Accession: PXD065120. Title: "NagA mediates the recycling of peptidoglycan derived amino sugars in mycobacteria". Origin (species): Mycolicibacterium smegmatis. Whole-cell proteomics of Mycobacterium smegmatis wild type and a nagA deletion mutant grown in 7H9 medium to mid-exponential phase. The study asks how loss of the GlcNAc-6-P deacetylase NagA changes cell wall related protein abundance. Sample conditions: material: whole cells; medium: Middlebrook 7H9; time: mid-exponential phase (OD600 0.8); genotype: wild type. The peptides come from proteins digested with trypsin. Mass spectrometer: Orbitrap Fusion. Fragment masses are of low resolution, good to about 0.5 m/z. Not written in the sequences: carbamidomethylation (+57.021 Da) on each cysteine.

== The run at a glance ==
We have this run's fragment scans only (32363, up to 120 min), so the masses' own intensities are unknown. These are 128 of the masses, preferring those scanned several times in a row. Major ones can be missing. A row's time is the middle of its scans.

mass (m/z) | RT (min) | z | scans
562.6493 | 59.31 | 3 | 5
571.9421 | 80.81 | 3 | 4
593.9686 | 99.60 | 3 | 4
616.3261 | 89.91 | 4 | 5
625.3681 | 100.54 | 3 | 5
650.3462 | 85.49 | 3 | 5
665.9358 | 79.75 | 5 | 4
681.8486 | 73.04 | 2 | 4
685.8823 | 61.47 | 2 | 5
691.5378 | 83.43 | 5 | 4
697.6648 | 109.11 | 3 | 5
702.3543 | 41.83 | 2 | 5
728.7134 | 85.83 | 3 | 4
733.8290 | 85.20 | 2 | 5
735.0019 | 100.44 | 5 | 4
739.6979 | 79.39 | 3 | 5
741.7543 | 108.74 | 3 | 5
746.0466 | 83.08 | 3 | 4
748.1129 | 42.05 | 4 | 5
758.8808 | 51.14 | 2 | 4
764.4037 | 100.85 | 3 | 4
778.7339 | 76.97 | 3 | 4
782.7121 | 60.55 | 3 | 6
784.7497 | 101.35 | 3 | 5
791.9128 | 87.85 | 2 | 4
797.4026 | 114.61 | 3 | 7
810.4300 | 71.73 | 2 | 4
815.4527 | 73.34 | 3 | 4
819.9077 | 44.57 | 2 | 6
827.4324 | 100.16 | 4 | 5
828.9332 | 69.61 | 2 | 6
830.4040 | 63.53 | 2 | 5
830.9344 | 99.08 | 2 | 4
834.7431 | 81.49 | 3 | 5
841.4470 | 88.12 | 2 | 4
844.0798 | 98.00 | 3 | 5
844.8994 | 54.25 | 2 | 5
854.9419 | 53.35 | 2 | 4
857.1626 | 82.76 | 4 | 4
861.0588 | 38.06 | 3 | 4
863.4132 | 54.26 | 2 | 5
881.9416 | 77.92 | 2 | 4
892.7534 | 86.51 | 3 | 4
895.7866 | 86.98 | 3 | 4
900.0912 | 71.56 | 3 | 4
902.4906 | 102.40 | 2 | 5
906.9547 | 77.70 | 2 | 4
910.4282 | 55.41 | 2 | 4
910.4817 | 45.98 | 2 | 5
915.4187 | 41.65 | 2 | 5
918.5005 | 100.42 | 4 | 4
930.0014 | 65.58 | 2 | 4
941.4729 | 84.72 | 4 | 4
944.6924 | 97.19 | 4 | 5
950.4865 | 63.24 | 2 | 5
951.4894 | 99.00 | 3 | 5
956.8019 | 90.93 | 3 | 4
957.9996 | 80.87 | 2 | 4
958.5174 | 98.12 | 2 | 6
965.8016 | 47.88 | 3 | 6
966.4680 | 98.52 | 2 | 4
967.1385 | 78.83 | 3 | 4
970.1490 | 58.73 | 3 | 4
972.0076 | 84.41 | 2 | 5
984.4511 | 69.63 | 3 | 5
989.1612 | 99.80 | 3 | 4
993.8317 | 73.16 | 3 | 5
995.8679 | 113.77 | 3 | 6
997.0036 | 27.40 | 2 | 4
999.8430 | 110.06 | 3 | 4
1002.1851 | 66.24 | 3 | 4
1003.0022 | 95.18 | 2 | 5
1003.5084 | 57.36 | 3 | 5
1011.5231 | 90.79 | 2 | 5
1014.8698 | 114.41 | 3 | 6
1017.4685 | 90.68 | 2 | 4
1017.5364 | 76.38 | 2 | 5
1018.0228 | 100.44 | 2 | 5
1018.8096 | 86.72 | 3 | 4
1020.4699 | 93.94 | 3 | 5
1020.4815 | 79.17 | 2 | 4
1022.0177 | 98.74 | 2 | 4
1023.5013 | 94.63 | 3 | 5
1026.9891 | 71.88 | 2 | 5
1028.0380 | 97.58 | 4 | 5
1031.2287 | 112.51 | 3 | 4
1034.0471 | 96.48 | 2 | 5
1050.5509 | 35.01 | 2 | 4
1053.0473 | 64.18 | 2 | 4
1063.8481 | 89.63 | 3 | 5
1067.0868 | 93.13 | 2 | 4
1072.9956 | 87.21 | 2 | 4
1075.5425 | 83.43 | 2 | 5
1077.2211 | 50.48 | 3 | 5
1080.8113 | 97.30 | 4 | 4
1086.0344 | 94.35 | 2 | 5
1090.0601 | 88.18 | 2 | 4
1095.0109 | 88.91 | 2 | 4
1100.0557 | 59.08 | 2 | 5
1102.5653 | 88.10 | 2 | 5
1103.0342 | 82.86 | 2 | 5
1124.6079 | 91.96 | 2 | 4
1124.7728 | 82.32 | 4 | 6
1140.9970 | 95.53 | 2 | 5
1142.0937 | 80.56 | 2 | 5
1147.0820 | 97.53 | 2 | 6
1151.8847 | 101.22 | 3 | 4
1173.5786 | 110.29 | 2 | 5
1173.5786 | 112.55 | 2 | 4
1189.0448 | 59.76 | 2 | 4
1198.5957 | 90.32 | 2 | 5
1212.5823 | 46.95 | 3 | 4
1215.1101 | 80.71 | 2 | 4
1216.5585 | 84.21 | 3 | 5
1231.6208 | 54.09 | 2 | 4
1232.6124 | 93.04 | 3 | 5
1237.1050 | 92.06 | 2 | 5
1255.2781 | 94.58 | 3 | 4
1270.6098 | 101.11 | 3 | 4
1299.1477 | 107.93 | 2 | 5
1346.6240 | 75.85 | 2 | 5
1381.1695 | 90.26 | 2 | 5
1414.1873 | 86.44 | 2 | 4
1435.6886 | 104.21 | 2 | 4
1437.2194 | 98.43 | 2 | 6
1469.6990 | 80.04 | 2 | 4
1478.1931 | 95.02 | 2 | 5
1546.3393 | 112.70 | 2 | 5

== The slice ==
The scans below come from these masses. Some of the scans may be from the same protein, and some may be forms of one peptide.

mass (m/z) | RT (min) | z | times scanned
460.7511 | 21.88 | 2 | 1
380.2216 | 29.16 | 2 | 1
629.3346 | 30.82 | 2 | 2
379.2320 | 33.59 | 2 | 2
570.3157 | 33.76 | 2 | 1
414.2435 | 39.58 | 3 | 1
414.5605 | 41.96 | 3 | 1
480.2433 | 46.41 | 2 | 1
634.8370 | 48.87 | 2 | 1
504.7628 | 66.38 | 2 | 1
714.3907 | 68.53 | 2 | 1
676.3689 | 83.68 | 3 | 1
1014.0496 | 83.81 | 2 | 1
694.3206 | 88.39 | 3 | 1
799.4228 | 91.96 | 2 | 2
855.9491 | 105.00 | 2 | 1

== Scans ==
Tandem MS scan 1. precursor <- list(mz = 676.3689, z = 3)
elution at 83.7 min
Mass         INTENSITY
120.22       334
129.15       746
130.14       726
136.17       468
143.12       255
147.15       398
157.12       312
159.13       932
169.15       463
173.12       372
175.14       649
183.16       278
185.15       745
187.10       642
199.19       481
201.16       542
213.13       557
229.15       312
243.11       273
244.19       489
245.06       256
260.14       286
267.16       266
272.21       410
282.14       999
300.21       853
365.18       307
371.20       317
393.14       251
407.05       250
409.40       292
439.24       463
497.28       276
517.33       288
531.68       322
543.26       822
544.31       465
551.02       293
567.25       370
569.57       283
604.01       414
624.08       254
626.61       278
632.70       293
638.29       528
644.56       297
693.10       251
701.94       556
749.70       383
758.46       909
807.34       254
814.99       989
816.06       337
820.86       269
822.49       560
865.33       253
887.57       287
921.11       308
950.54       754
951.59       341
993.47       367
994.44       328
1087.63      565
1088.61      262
Proposed peptide: VSLVIIDEAHQAIAQTYR
Confidence in the match: 99%
What each peak is:
  175.14 y1+
  439.24 y3+
  567.25 y4+
  638.29 y5+
  822.49 y7+
  950.54 y8+
  1087.63 y9+
  644.56 y11++
  701.94 y12++
  758.46 y13++
  814.99 y14++
  921.11 y16++
  187.10 b2+
  300.21 b3+
  157.12 y1-H2O+
  169.15 b2-H2O+
  159.13 a2+
  272.21 a3+
  136.17 immonium Y
  951.59 y8+ M+1
  1088.61 y9+ M+1

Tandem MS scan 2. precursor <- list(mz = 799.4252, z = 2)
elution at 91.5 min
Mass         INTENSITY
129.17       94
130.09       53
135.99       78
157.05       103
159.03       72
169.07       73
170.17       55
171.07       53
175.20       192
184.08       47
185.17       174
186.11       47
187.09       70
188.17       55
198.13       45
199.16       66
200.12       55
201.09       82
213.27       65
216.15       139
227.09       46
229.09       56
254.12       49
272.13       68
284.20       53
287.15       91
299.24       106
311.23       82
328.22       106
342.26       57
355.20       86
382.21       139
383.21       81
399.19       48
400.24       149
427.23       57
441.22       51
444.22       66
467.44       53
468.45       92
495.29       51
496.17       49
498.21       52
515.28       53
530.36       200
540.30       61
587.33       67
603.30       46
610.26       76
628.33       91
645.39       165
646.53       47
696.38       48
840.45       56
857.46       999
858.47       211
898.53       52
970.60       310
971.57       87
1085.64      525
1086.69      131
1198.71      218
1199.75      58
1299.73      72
Proposed peptide: LANTLDIPDDILER
Confidence in the match: 99%
What each peak is:
  175.20 y1+
  530.36 y4+
  645.39 y5+
  857.46 y7+
  970.60 y8+
  1085.64 y9+
  1198.71 y10+
  1299.73 y11+
  185.17 b2+
  299.24 b3+
  400.24 b4+
  628.33 b6+
  287.15 y2-NH3+
  399.19 y3-H2O+
  840.45 y7-NH3+
  382.21 b4-H2O+
  495.29 b5-H2O+
  610.26 b6-H2O+
  157.05 y1-H2O+ or a2+
  646.53 y5+ M+1
  858.47 y7+ M+1
  971.57 y8+ M+1
  1086.69 y9+ M+1
  1199.75 y10+ M+1

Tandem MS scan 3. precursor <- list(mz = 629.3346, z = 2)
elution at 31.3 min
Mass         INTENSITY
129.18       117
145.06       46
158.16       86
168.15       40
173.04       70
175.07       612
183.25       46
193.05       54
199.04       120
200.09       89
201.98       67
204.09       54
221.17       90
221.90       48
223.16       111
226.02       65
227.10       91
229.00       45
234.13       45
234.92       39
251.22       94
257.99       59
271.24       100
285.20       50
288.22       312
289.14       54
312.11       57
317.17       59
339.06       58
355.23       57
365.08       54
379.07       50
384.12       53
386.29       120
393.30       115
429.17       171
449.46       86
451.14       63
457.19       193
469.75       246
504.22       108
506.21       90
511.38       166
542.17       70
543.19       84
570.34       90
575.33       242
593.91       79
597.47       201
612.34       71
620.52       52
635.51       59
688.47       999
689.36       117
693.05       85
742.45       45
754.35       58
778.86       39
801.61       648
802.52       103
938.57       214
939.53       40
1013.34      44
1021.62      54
Proposed peptide: TAM[+15.9949]HIIASELR
Confidence in the match: 99%
What each peak is:
  175.07 y1+
  288.22 y2+
  504.22 y4+
  575.33 y5+
  688.47 y6+
  801.61 y7+
  938.57 y8+
  469.75 y8++
  543.19 y9++
  173.04 b2+
  457.19 b4+
  570.34 b5+
  754.35 b7+
  158.16 y1-NH3+
  271.24 y2-NH3+
  145.06 a2+
  429.17 a4+
  620.52 parent-H2O++
  689.36 y6+ M+1
  802.52 y7+ M+1
  939.53 y8+ M+1

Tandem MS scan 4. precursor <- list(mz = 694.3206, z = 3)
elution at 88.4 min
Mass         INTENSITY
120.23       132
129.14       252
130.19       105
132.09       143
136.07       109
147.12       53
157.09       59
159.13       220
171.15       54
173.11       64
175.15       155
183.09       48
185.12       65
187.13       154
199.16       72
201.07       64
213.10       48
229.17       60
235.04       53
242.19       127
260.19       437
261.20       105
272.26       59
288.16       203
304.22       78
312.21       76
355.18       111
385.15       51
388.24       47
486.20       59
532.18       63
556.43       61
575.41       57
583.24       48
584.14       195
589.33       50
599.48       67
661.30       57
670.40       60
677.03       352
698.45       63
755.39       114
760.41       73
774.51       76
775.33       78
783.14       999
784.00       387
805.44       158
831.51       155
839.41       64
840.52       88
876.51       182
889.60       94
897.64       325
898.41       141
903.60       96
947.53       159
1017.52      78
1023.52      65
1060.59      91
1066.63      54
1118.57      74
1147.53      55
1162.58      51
Proposed peptide: TWNDPDADRELANFFNR
Confidence in the match: 99%
What each peak is:
  175.15 y1+
  583.24 y4+
  584.14 y9++
  677.03 y11++
  783.14 y13++
  840.52 y14++
  897.64 y15++
  288.16 b2+
  157.09 y1-H2O+
  831.51 y14-H2O++
  260.19 a2+
  120.23 immonium F
  159.13 immonium W

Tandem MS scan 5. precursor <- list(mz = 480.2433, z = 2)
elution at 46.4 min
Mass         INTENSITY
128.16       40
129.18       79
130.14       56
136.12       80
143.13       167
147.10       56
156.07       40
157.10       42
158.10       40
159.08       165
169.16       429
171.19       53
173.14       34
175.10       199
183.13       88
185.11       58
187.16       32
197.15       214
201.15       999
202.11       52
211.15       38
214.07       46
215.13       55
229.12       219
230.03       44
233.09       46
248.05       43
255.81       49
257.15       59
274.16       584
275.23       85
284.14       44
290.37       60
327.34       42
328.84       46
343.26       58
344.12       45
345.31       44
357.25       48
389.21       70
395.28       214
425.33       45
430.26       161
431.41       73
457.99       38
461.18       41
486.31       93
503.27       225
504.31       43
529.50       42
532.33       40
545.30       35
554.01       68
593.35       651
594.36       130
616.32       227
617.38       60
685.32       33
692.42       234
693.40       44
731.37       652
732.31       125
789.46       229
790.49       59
Proposed peptide: DLDINDVR
Confidence in the match: 99%
What each peak is:
  175.10 y1+
  274.16 y2+
  389.21 y3+
  503.27 y4+
  616.32 y5+
  731.37 y6+
  229.12 b2+
  157.10 y1-H2O+
  257.15 y2-NH3+
  486.31 y4-NH3+
  211.15 b2-H2O+
  201.15 a2+
  504.31 y4+ M+1
  617.38 y5+ M+1
  732.31 y6+ M+1

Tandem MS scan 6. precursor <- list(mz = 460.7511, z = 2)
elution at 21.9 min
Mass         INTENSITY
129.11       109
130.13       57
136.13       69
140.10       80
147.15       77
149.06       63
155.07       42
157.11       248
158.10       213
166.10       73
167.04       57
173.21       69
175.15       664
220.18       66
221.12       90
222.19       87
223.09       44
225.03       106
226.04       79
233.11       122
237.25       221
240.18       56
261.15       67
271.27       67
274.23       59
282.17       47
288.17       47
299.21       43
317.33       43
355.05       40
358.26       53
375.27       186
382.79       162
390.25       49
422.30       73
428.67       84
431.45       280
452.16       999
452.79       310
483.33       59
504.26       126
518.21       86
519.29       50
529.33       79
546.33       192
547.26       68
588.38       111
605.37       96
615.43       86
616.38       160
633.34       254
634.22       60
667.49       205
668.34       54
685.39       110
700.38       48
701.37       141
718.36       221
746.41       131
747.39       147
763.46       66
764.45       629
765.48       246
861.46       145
Proposed peptide: RPYESLR
Confidence in the match: 99%
What each peak is:
  175.15 y1+
  288.17 y2+
  375.27 y3+
  504.26 y4+
  667.49 y5+
  764.45 y6+
  382.79 y6++
  546.33 b4+
  633.34 b5+
  746.41 b6+
  157.11 y1-H2O+
  271.27 y2-NH3+
  358.26 y3-NH3+
  747.39 y6-NH3+
  237.25 b2-NH3+
  529.33 b4-NH3+
  616.38 b5-NH3+
  129.11 a1+
  605.37 a5+
  452.16 parent-H2O++
  136.13 immonium Y
  547.26 b4+ M+1
  634.22 b5+ M+1
  668.34 y5+ M+1
  765.48 y6+ M+1

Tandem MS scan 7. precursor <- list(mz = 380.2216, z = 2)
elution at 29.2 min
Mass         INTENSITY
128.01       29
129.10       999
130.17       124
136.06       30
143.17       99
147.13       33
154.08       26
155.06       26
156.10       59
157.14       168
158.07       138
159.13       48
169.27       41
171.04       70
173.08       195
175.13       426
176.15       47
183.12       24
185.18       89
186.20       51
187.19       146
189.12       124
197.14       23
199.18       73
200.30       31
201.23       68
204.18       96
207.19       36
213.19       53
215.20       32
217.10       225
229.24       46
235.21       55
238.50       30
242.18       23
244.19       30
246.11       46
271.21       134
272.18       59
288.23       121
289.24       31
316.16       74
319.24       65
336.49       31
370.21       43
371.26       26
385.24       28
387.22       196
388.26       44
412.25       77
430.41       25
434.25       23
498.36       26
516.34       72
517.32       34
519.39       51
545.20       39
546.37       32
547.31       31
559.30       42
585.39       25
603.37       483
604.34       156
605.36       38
Proposed peptide: GVSEVLR
Confidence in the match: 70%
What each peak is:
  175.13 y1+
  288.23 y2+
  387.22 y3+
  516.34 y4+
  603.37 y5+
  157.14 b2+
  244.19 b3+
  271.21 y2-NH3+
  498.36 y4-H2O+
  129.10 a2+
  388.26 y3+ M+1
  604.34 y5+ M+1

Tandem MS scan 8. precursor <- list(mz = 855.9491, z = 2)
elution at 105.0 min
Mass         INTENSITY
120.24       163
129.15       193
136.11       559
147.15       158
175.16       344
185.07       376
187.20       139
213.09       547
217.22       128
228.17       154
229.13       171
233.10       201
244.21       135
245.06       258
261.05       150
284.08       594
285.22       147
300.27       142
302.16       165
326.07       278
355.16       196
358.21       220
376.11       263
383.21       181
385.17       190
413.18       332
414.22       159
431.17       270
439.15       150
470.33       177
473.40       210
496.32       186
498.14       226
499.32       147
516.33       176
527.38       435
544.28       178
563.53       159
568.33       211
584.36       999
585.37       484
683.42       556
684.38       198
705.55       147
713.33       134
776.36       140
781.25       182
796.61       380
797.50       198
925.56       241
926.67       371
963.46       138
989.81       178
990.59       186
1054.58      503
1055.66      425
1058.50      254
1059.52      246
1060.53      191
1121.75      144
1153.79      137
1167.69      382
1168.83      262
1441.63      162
Proposed peptide: ADDELLEELVGGPVVR
Confidence in the match: 99%
What each peak is:
  175.16 y1+
  470.33 y4+
  527.38 y5+
  584.36 y6+
  683.42 y7+
  796.61 y8+
  925.56 y9+
  1054.58 y10+
  1167.69 y11+
  705.55 y13++
  187.20 b2+
  302.16 b3+
  431.17 b4+
  544.28 b5+
  355.16 y3-H2O+
  284.08 b3-H2O+
  413.18 b4-H2O+
  516.33 a5+
  585.37 y6+ M+1
  684.38 y7+ M+1
  797.50 y8+ M+1
  1055.66 y10+ M+1
  1168.83 y11+ M+1

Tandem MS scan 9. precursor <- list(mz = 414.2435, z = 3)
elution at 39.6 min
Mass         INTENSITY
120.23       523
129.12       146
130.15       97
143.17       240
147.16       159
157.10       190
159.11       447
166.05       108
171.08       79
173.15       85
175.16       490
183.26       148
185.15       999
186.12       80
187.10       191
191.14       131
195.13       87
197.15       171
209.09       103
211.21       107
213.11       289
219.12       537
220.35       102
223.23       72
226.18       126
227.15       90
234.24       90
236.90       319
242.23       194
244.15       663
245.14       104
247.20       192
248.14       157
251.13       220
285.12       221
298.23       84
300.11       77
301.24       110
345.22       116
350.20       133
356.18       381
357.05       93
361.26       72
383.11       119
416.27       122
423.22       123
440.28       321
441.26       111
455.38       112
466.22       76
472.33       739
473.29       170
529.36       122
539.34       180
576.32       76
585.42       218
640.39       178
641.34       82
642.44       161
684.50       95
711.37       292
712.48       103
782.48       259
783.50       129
Proposed peptide: VIVFAATVGHAR
Confidence in the match: 99%
What each peak is:
  175.16 y1+
  440.28 y4+
  539.34 y5+
  640.39 y6+
  711.37 y7+
  356.18 y7++
  782.48 y8+
  213.11 b2+
  301.24 b6++
  157.10 y1-H2O+
  423.22 y4-NH3+
  195.13 b2-H2O+
  185.15 a2+
  120.23 immonium F
  441.26 y4+ M+1
  641.34 y6+ M+1
  712.48 y7+ M+1
  783.50 y8+ M+1

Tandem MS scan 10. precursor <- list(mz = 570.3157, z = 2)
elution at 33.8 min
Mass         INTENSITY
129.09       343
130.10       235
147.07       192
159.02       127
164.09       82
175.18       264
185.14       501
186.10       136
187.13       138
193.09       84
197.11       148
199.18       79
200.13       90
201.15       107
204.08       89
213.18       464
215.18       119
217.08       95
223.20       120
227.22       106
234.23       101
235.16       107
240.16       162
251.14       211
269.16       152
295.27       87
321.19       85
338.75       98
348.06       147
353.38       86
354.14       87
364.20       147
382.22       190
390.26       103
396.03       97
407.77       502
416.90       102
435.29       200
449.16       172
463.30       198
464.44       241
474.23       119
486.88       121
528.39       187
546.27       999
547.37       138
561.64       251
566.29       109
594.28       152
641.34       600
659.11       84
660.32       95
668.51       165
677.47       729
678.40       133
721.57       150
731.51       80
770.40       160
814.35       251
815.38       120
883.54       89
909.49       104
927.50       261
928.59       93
Proposed peptide: VLLHMPTGSGK
Confidence in the match: 99%
What each peak is:
  147.07 y1+
  204.08 y2+
  348.06 y4+
  449.16 y5+
  546.27 y6+
  677.47 y7+
  814.35 y8+
  407.77 y8++
  927.50 y9+
  464.44 y9++
  213.18 b2+
  463.30 b4+
  594.28 b5+
  129.09 y1-H2O+
  187.13 y2-NH3+
  660.32 y7-NH3+
  909.49 y9-H2O+
  185.14 a2+
  435.29 a4+
  547.37 y6+ M+1
  678.40 y7+ M+1
  815.38 y8+ M+1
  928.59 y9+ M+1

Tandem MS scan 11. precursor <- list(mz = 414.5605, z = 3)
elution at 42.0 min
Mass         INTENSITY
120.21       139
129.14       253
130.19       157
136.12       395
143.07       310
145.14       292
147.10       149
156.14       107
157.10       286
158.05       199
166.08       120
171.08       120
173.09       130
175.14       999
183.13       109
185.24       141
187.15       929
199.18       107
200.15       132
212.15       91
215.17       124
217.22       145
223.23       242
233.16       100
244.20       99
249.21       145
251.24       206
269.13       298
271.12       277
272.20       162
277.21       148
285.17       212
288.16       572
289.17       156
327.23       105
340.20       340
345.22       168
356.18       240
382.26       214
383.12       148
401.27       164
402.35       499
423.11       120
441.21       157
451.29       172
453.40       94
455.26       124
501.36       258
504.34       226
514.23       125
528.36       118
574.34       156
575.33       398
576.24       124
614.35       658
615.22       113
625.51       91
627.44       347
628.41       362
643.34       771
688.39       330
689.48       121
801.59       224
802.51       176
Relative to scan 3, this peptide measures about 15.99 Da lighter. The peaks in common include that scan's b2+, y1+, y4+, y5+, y6+ and y7+. Moved by the same mass: that scan's b4+ to 441.21.
Proposed peptide: TAMHIIASELR
Confidence in the match: 99%
What each peak is:
  175.14 y1+
  504.34 y4+
  575.33 y5+
  688.39 y6+
  801.59 y7+
  401.27 y7++
  173.09 b2+
  441.21 b4+
  157.10 y1-H2O+
  145.14 a2+
  288.16 y2+ or y5++
  576.24 y5+ M+1
  689.48 y6+ M+1

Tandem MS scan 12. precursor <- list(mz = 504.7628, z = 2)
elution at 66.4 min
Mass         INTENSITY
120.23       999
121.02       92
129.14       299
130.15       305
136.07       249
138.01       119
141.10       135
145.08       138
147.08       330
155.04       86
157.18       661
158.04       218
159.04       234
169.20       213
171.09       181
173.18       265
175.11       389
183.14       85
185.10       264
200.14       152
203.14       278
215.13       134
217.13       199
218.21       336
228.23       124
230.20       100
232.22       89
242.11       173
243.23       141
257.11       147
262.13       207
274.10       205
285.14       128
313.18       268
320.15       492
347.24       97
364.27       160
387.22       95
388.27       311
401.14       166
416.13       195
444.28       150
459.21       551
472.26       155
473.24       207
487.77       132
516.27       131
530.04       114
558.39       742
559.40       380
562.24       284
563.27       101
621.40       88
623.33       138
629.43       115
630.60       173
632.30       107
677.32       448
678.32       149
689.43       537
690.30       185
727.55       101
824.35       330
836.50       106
Proposed peptide: DGFMVAGLAK
Confidence in the match: 99%
What each peak is:
  147.08 y1+
  218.21 y2+
  388.27 y4+
  459.21 y5+
  230.20 y5++
  558.39 y6+
  689.43 y7+
  836.50 y8+
  173.18 b2+
  320.15 b3+
  621.40 b6+
  129.14 y1-H2O+
  130.15 y1-NH3+
  200.14 y2-H2O+
  155.04 b2-H2O+
  145.08 a2+
  120.23 immonium F
  690.30 y7+ M+1

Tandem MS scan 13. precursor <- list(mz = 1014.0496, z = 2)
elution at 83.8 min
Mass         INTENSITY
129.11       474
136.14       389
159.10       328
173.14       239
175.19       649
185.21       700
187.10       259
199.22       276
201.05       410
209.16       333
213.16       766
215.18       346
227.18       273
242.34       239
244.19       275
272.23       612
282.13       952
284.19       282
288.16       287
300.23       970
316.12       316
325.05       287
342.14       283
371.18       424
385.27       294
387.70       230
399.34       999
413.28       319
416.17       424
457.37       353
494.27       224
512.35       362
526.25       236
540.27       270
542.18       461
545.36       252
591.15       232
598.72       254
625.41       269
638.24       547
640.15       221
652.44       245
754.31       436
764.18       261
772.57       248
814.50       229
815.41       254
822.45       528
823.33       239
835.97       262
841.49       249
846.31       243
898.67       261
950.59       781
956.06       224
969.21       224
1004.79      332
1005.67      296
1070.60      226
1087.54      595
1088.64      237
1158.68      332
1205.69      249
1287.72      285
The same neutral mass as scan 1, at another charge and at about the same time. Recurring here: scan 1's b2+, b3+, y1+, y5+, y7+, y8+, y9+ and y14++.
Proposed peptide: VSLVIIDEAHQAIAQTYR
Confidence in the match: 99%
What each peak is:
  175.19 y1+
  638.24 y5+
  822.45 y7+
  950.59 y8+
  1087.54 y9+
  1158.68 y10+
  1287.72 y11+
  815.41 y14++
  187.10 b2+
  300.23 b3+
  399.34 b4+
  512.35 b5+
  625.41 b6+
  1205.69 b11+
  1070.60 y9-NH3+
  282.13 b3-H2O+
  159.10 a2+
  272.23 a3+
  841.49 a8+
  1004.79 parent-H2O++
  136.14 immonium Y
  823.33 y7+ M+1
  1088.64 y9+ M+1

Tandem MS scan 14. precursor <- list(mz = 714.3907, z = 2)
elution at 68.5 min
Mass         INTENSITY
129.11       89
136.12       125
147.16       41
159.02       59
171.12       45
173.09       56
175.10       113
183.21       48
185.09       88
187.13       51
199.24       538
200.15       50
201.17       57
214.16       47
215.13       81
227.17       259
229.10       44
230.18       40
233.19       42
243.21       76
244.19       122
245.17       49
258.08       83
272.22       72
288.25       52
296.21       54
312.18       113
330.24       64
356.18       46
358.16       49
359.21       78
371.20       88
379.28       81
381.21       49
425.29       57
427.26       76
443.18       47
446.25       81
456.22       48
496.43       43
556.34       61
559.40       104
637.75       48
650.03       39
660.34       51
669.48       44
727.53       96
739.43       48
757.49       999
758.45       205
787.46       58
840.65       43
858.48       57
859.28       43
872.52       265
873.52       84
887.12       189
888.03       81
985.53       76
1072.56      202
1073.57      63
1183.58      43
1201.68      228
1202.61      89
Proposed peptide: LLESLDPTLSSPR
Confidence in the match: 99%
What each peak is:
  175.10 y1+
  272.22 y2+
  359.21 y3+
  446.25 y4+
  559.40 y5+
  660.34 y6+
  757.49 y7+
  379.28 y7++
  872.52 y8+
  985.53 y9+
  1072.56 y10+
  1201.68 y11+
  227.17 b2+
  356.18 b3+
  443.18 b4+
  556.34 b5+
  739.43 y7-H2O+
  1183.58 y11-H2O+
  425.29 b4-H2O+
  199.24 a2+
  758.45 y7+ M+1
  873.52 y8+ M+1
  1073.57 y10+ M+1
  1202.61 y11+ M+1

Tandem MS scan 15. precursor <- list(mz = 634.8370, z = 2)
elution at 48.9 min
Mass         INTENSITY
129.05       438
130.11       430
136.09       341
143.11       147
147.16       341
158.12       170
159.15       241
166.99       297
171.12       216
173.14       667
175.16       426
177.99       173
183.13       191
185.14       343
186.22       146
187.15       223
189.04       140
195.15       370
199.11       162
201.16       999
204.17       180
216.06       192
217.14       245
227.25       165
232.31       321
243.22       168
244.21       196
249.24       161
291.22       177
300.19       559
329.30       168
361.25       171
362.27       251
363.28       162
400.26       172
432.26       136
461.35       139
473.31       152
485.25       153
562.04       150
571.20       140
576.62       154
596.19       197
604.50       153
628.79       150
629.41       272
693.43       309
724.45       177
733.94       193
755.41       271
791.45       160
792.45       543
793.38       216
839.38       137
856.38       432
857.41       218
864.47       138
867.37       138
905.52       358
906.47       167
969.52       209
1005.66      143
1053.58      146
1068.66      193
Proposed peptide: SLVLYSQM[+15.9949]VGR
Confidence in the match: 99%
What each peak is:
  175.16 y1+
  232.31 y2+
  693.43 y6+
  856.38 y7+
  969.52 y8+
  485.25 y8++
  1068.66 y9+
  201.16 b2+
  300.19 b3+
  791.45 b7+
  158.12 y1-NH3+
  839.38 y7-NH3+
  183.13 b2-H2O+
  173.14 a2+
  136.09 immonium Y
  857.41 y7+ M+1

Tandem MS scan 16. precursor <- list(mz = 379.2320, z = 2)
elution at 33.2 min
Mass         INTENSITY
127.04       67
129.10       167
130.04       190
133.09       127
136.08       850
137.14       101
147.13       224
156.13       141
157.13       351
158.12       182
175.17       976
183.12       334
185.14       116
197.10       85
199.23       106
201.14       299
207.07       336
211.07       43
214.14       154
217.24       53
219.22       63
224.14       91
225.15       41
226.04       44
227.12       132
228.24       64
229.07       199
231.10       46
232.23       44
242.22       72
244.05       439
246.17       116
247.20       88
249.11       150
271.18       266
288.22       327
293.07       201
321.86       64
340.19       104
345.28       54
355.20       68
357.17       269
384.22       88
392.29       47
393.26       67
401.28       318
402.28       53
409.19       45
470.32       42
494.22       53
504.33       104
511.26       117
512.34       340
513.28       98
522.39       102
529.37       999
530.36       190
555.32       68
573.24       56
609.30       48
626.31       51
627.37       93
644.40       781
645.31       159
Proposed peptide: IDVAALR
Confidence in the match: 30%
Other possibilities: EVAGLLR (25%)
What each peak is (best match):
  175.17 y1+
  288.22 y2+
  529.37 y5+
  644.40 y6+
  229.07 b2+
  470.32 b5+
  157.13 y1-H2O+
  271.18 y2-NH3+
  626.31 y6-H2O+
  627.37 y6-NH3+
  211.07 b2-H2O+
  201.14 a2+
  530.36 y5+ M+1
  645.31 y6+ M+1

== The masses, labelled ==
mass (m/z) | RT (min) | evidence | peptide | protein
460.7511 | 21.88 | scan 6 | RPYESLR | Type III restriction enzyme (I7F7X4)
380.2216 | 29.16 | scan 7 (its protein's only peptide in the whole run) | GVSEVLR (uncertain) | Short chain dehydrogenase (A0QR74), if the peptide is right (rests on one peptide)
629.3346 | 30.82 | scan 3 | TAM[+15.9949]HIIASELR | Type III restriction enzyme (I7F7X4)
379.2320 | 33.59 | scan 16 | IDVAALR (only a guess) | -
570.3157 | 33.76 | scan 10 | VLLHMPTGSGK | Type III restriction enzyme (I7F7X4)
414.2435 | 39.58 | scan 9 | VIVFAATVGHAR | Type III restriction enzyme (I7F7X4)
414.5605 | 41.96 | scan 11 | TAMHIIASELR | Type III restriction enzyme (I7F7X4)
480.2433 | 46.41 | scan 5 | DLDINDVR | Type III restriction enzyme (I7F7X4)
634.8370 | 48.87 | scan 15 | SLVLYSQM[+15.9949]VGR | Type III restriction enzyme (I7F7X4)
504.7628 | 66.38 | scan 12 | DGFMVAGLAK | Type III restriction enzyme (I7F7X4)
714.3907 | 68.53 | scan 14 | LLESLDPTLSSPR | Type III restriction enzyme (I7F7X4)
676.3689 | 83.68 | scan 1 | VSLVIIDEAHQAIAQTYR | Type III restriction enzyme (I7F7X4)
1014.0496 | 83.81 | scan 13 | VSLVIIDEAHQAIAQTYR | Type III restriction enzyme (I7F7X4)
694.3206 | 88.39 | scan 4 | TWNDPDADRELANFFNR | Type III restriction enzyme (I7F7X4)
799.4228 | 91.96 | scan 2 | LANTLDIPDDILER | Type III restriction enzyme (I7F7X4)
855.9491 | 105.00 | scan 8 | ADDELLEELVGGPVVR | Type III restriction enzyme (I7F7X4)

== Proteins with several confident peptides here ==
- Scans 1, 2, 3, 4, 5, 6, 8, 9, 10, 11, 12, 13, 14 and 15: 12 peptides of Type III restriction enzyme (MSMEI_1204, I7F7X4). These scans cover residues 42-70, 117-123, 188-198, 201-211, 257-274, 293-310, 335-351, 399-412, 437-448 and 516-526 of its 566 residues.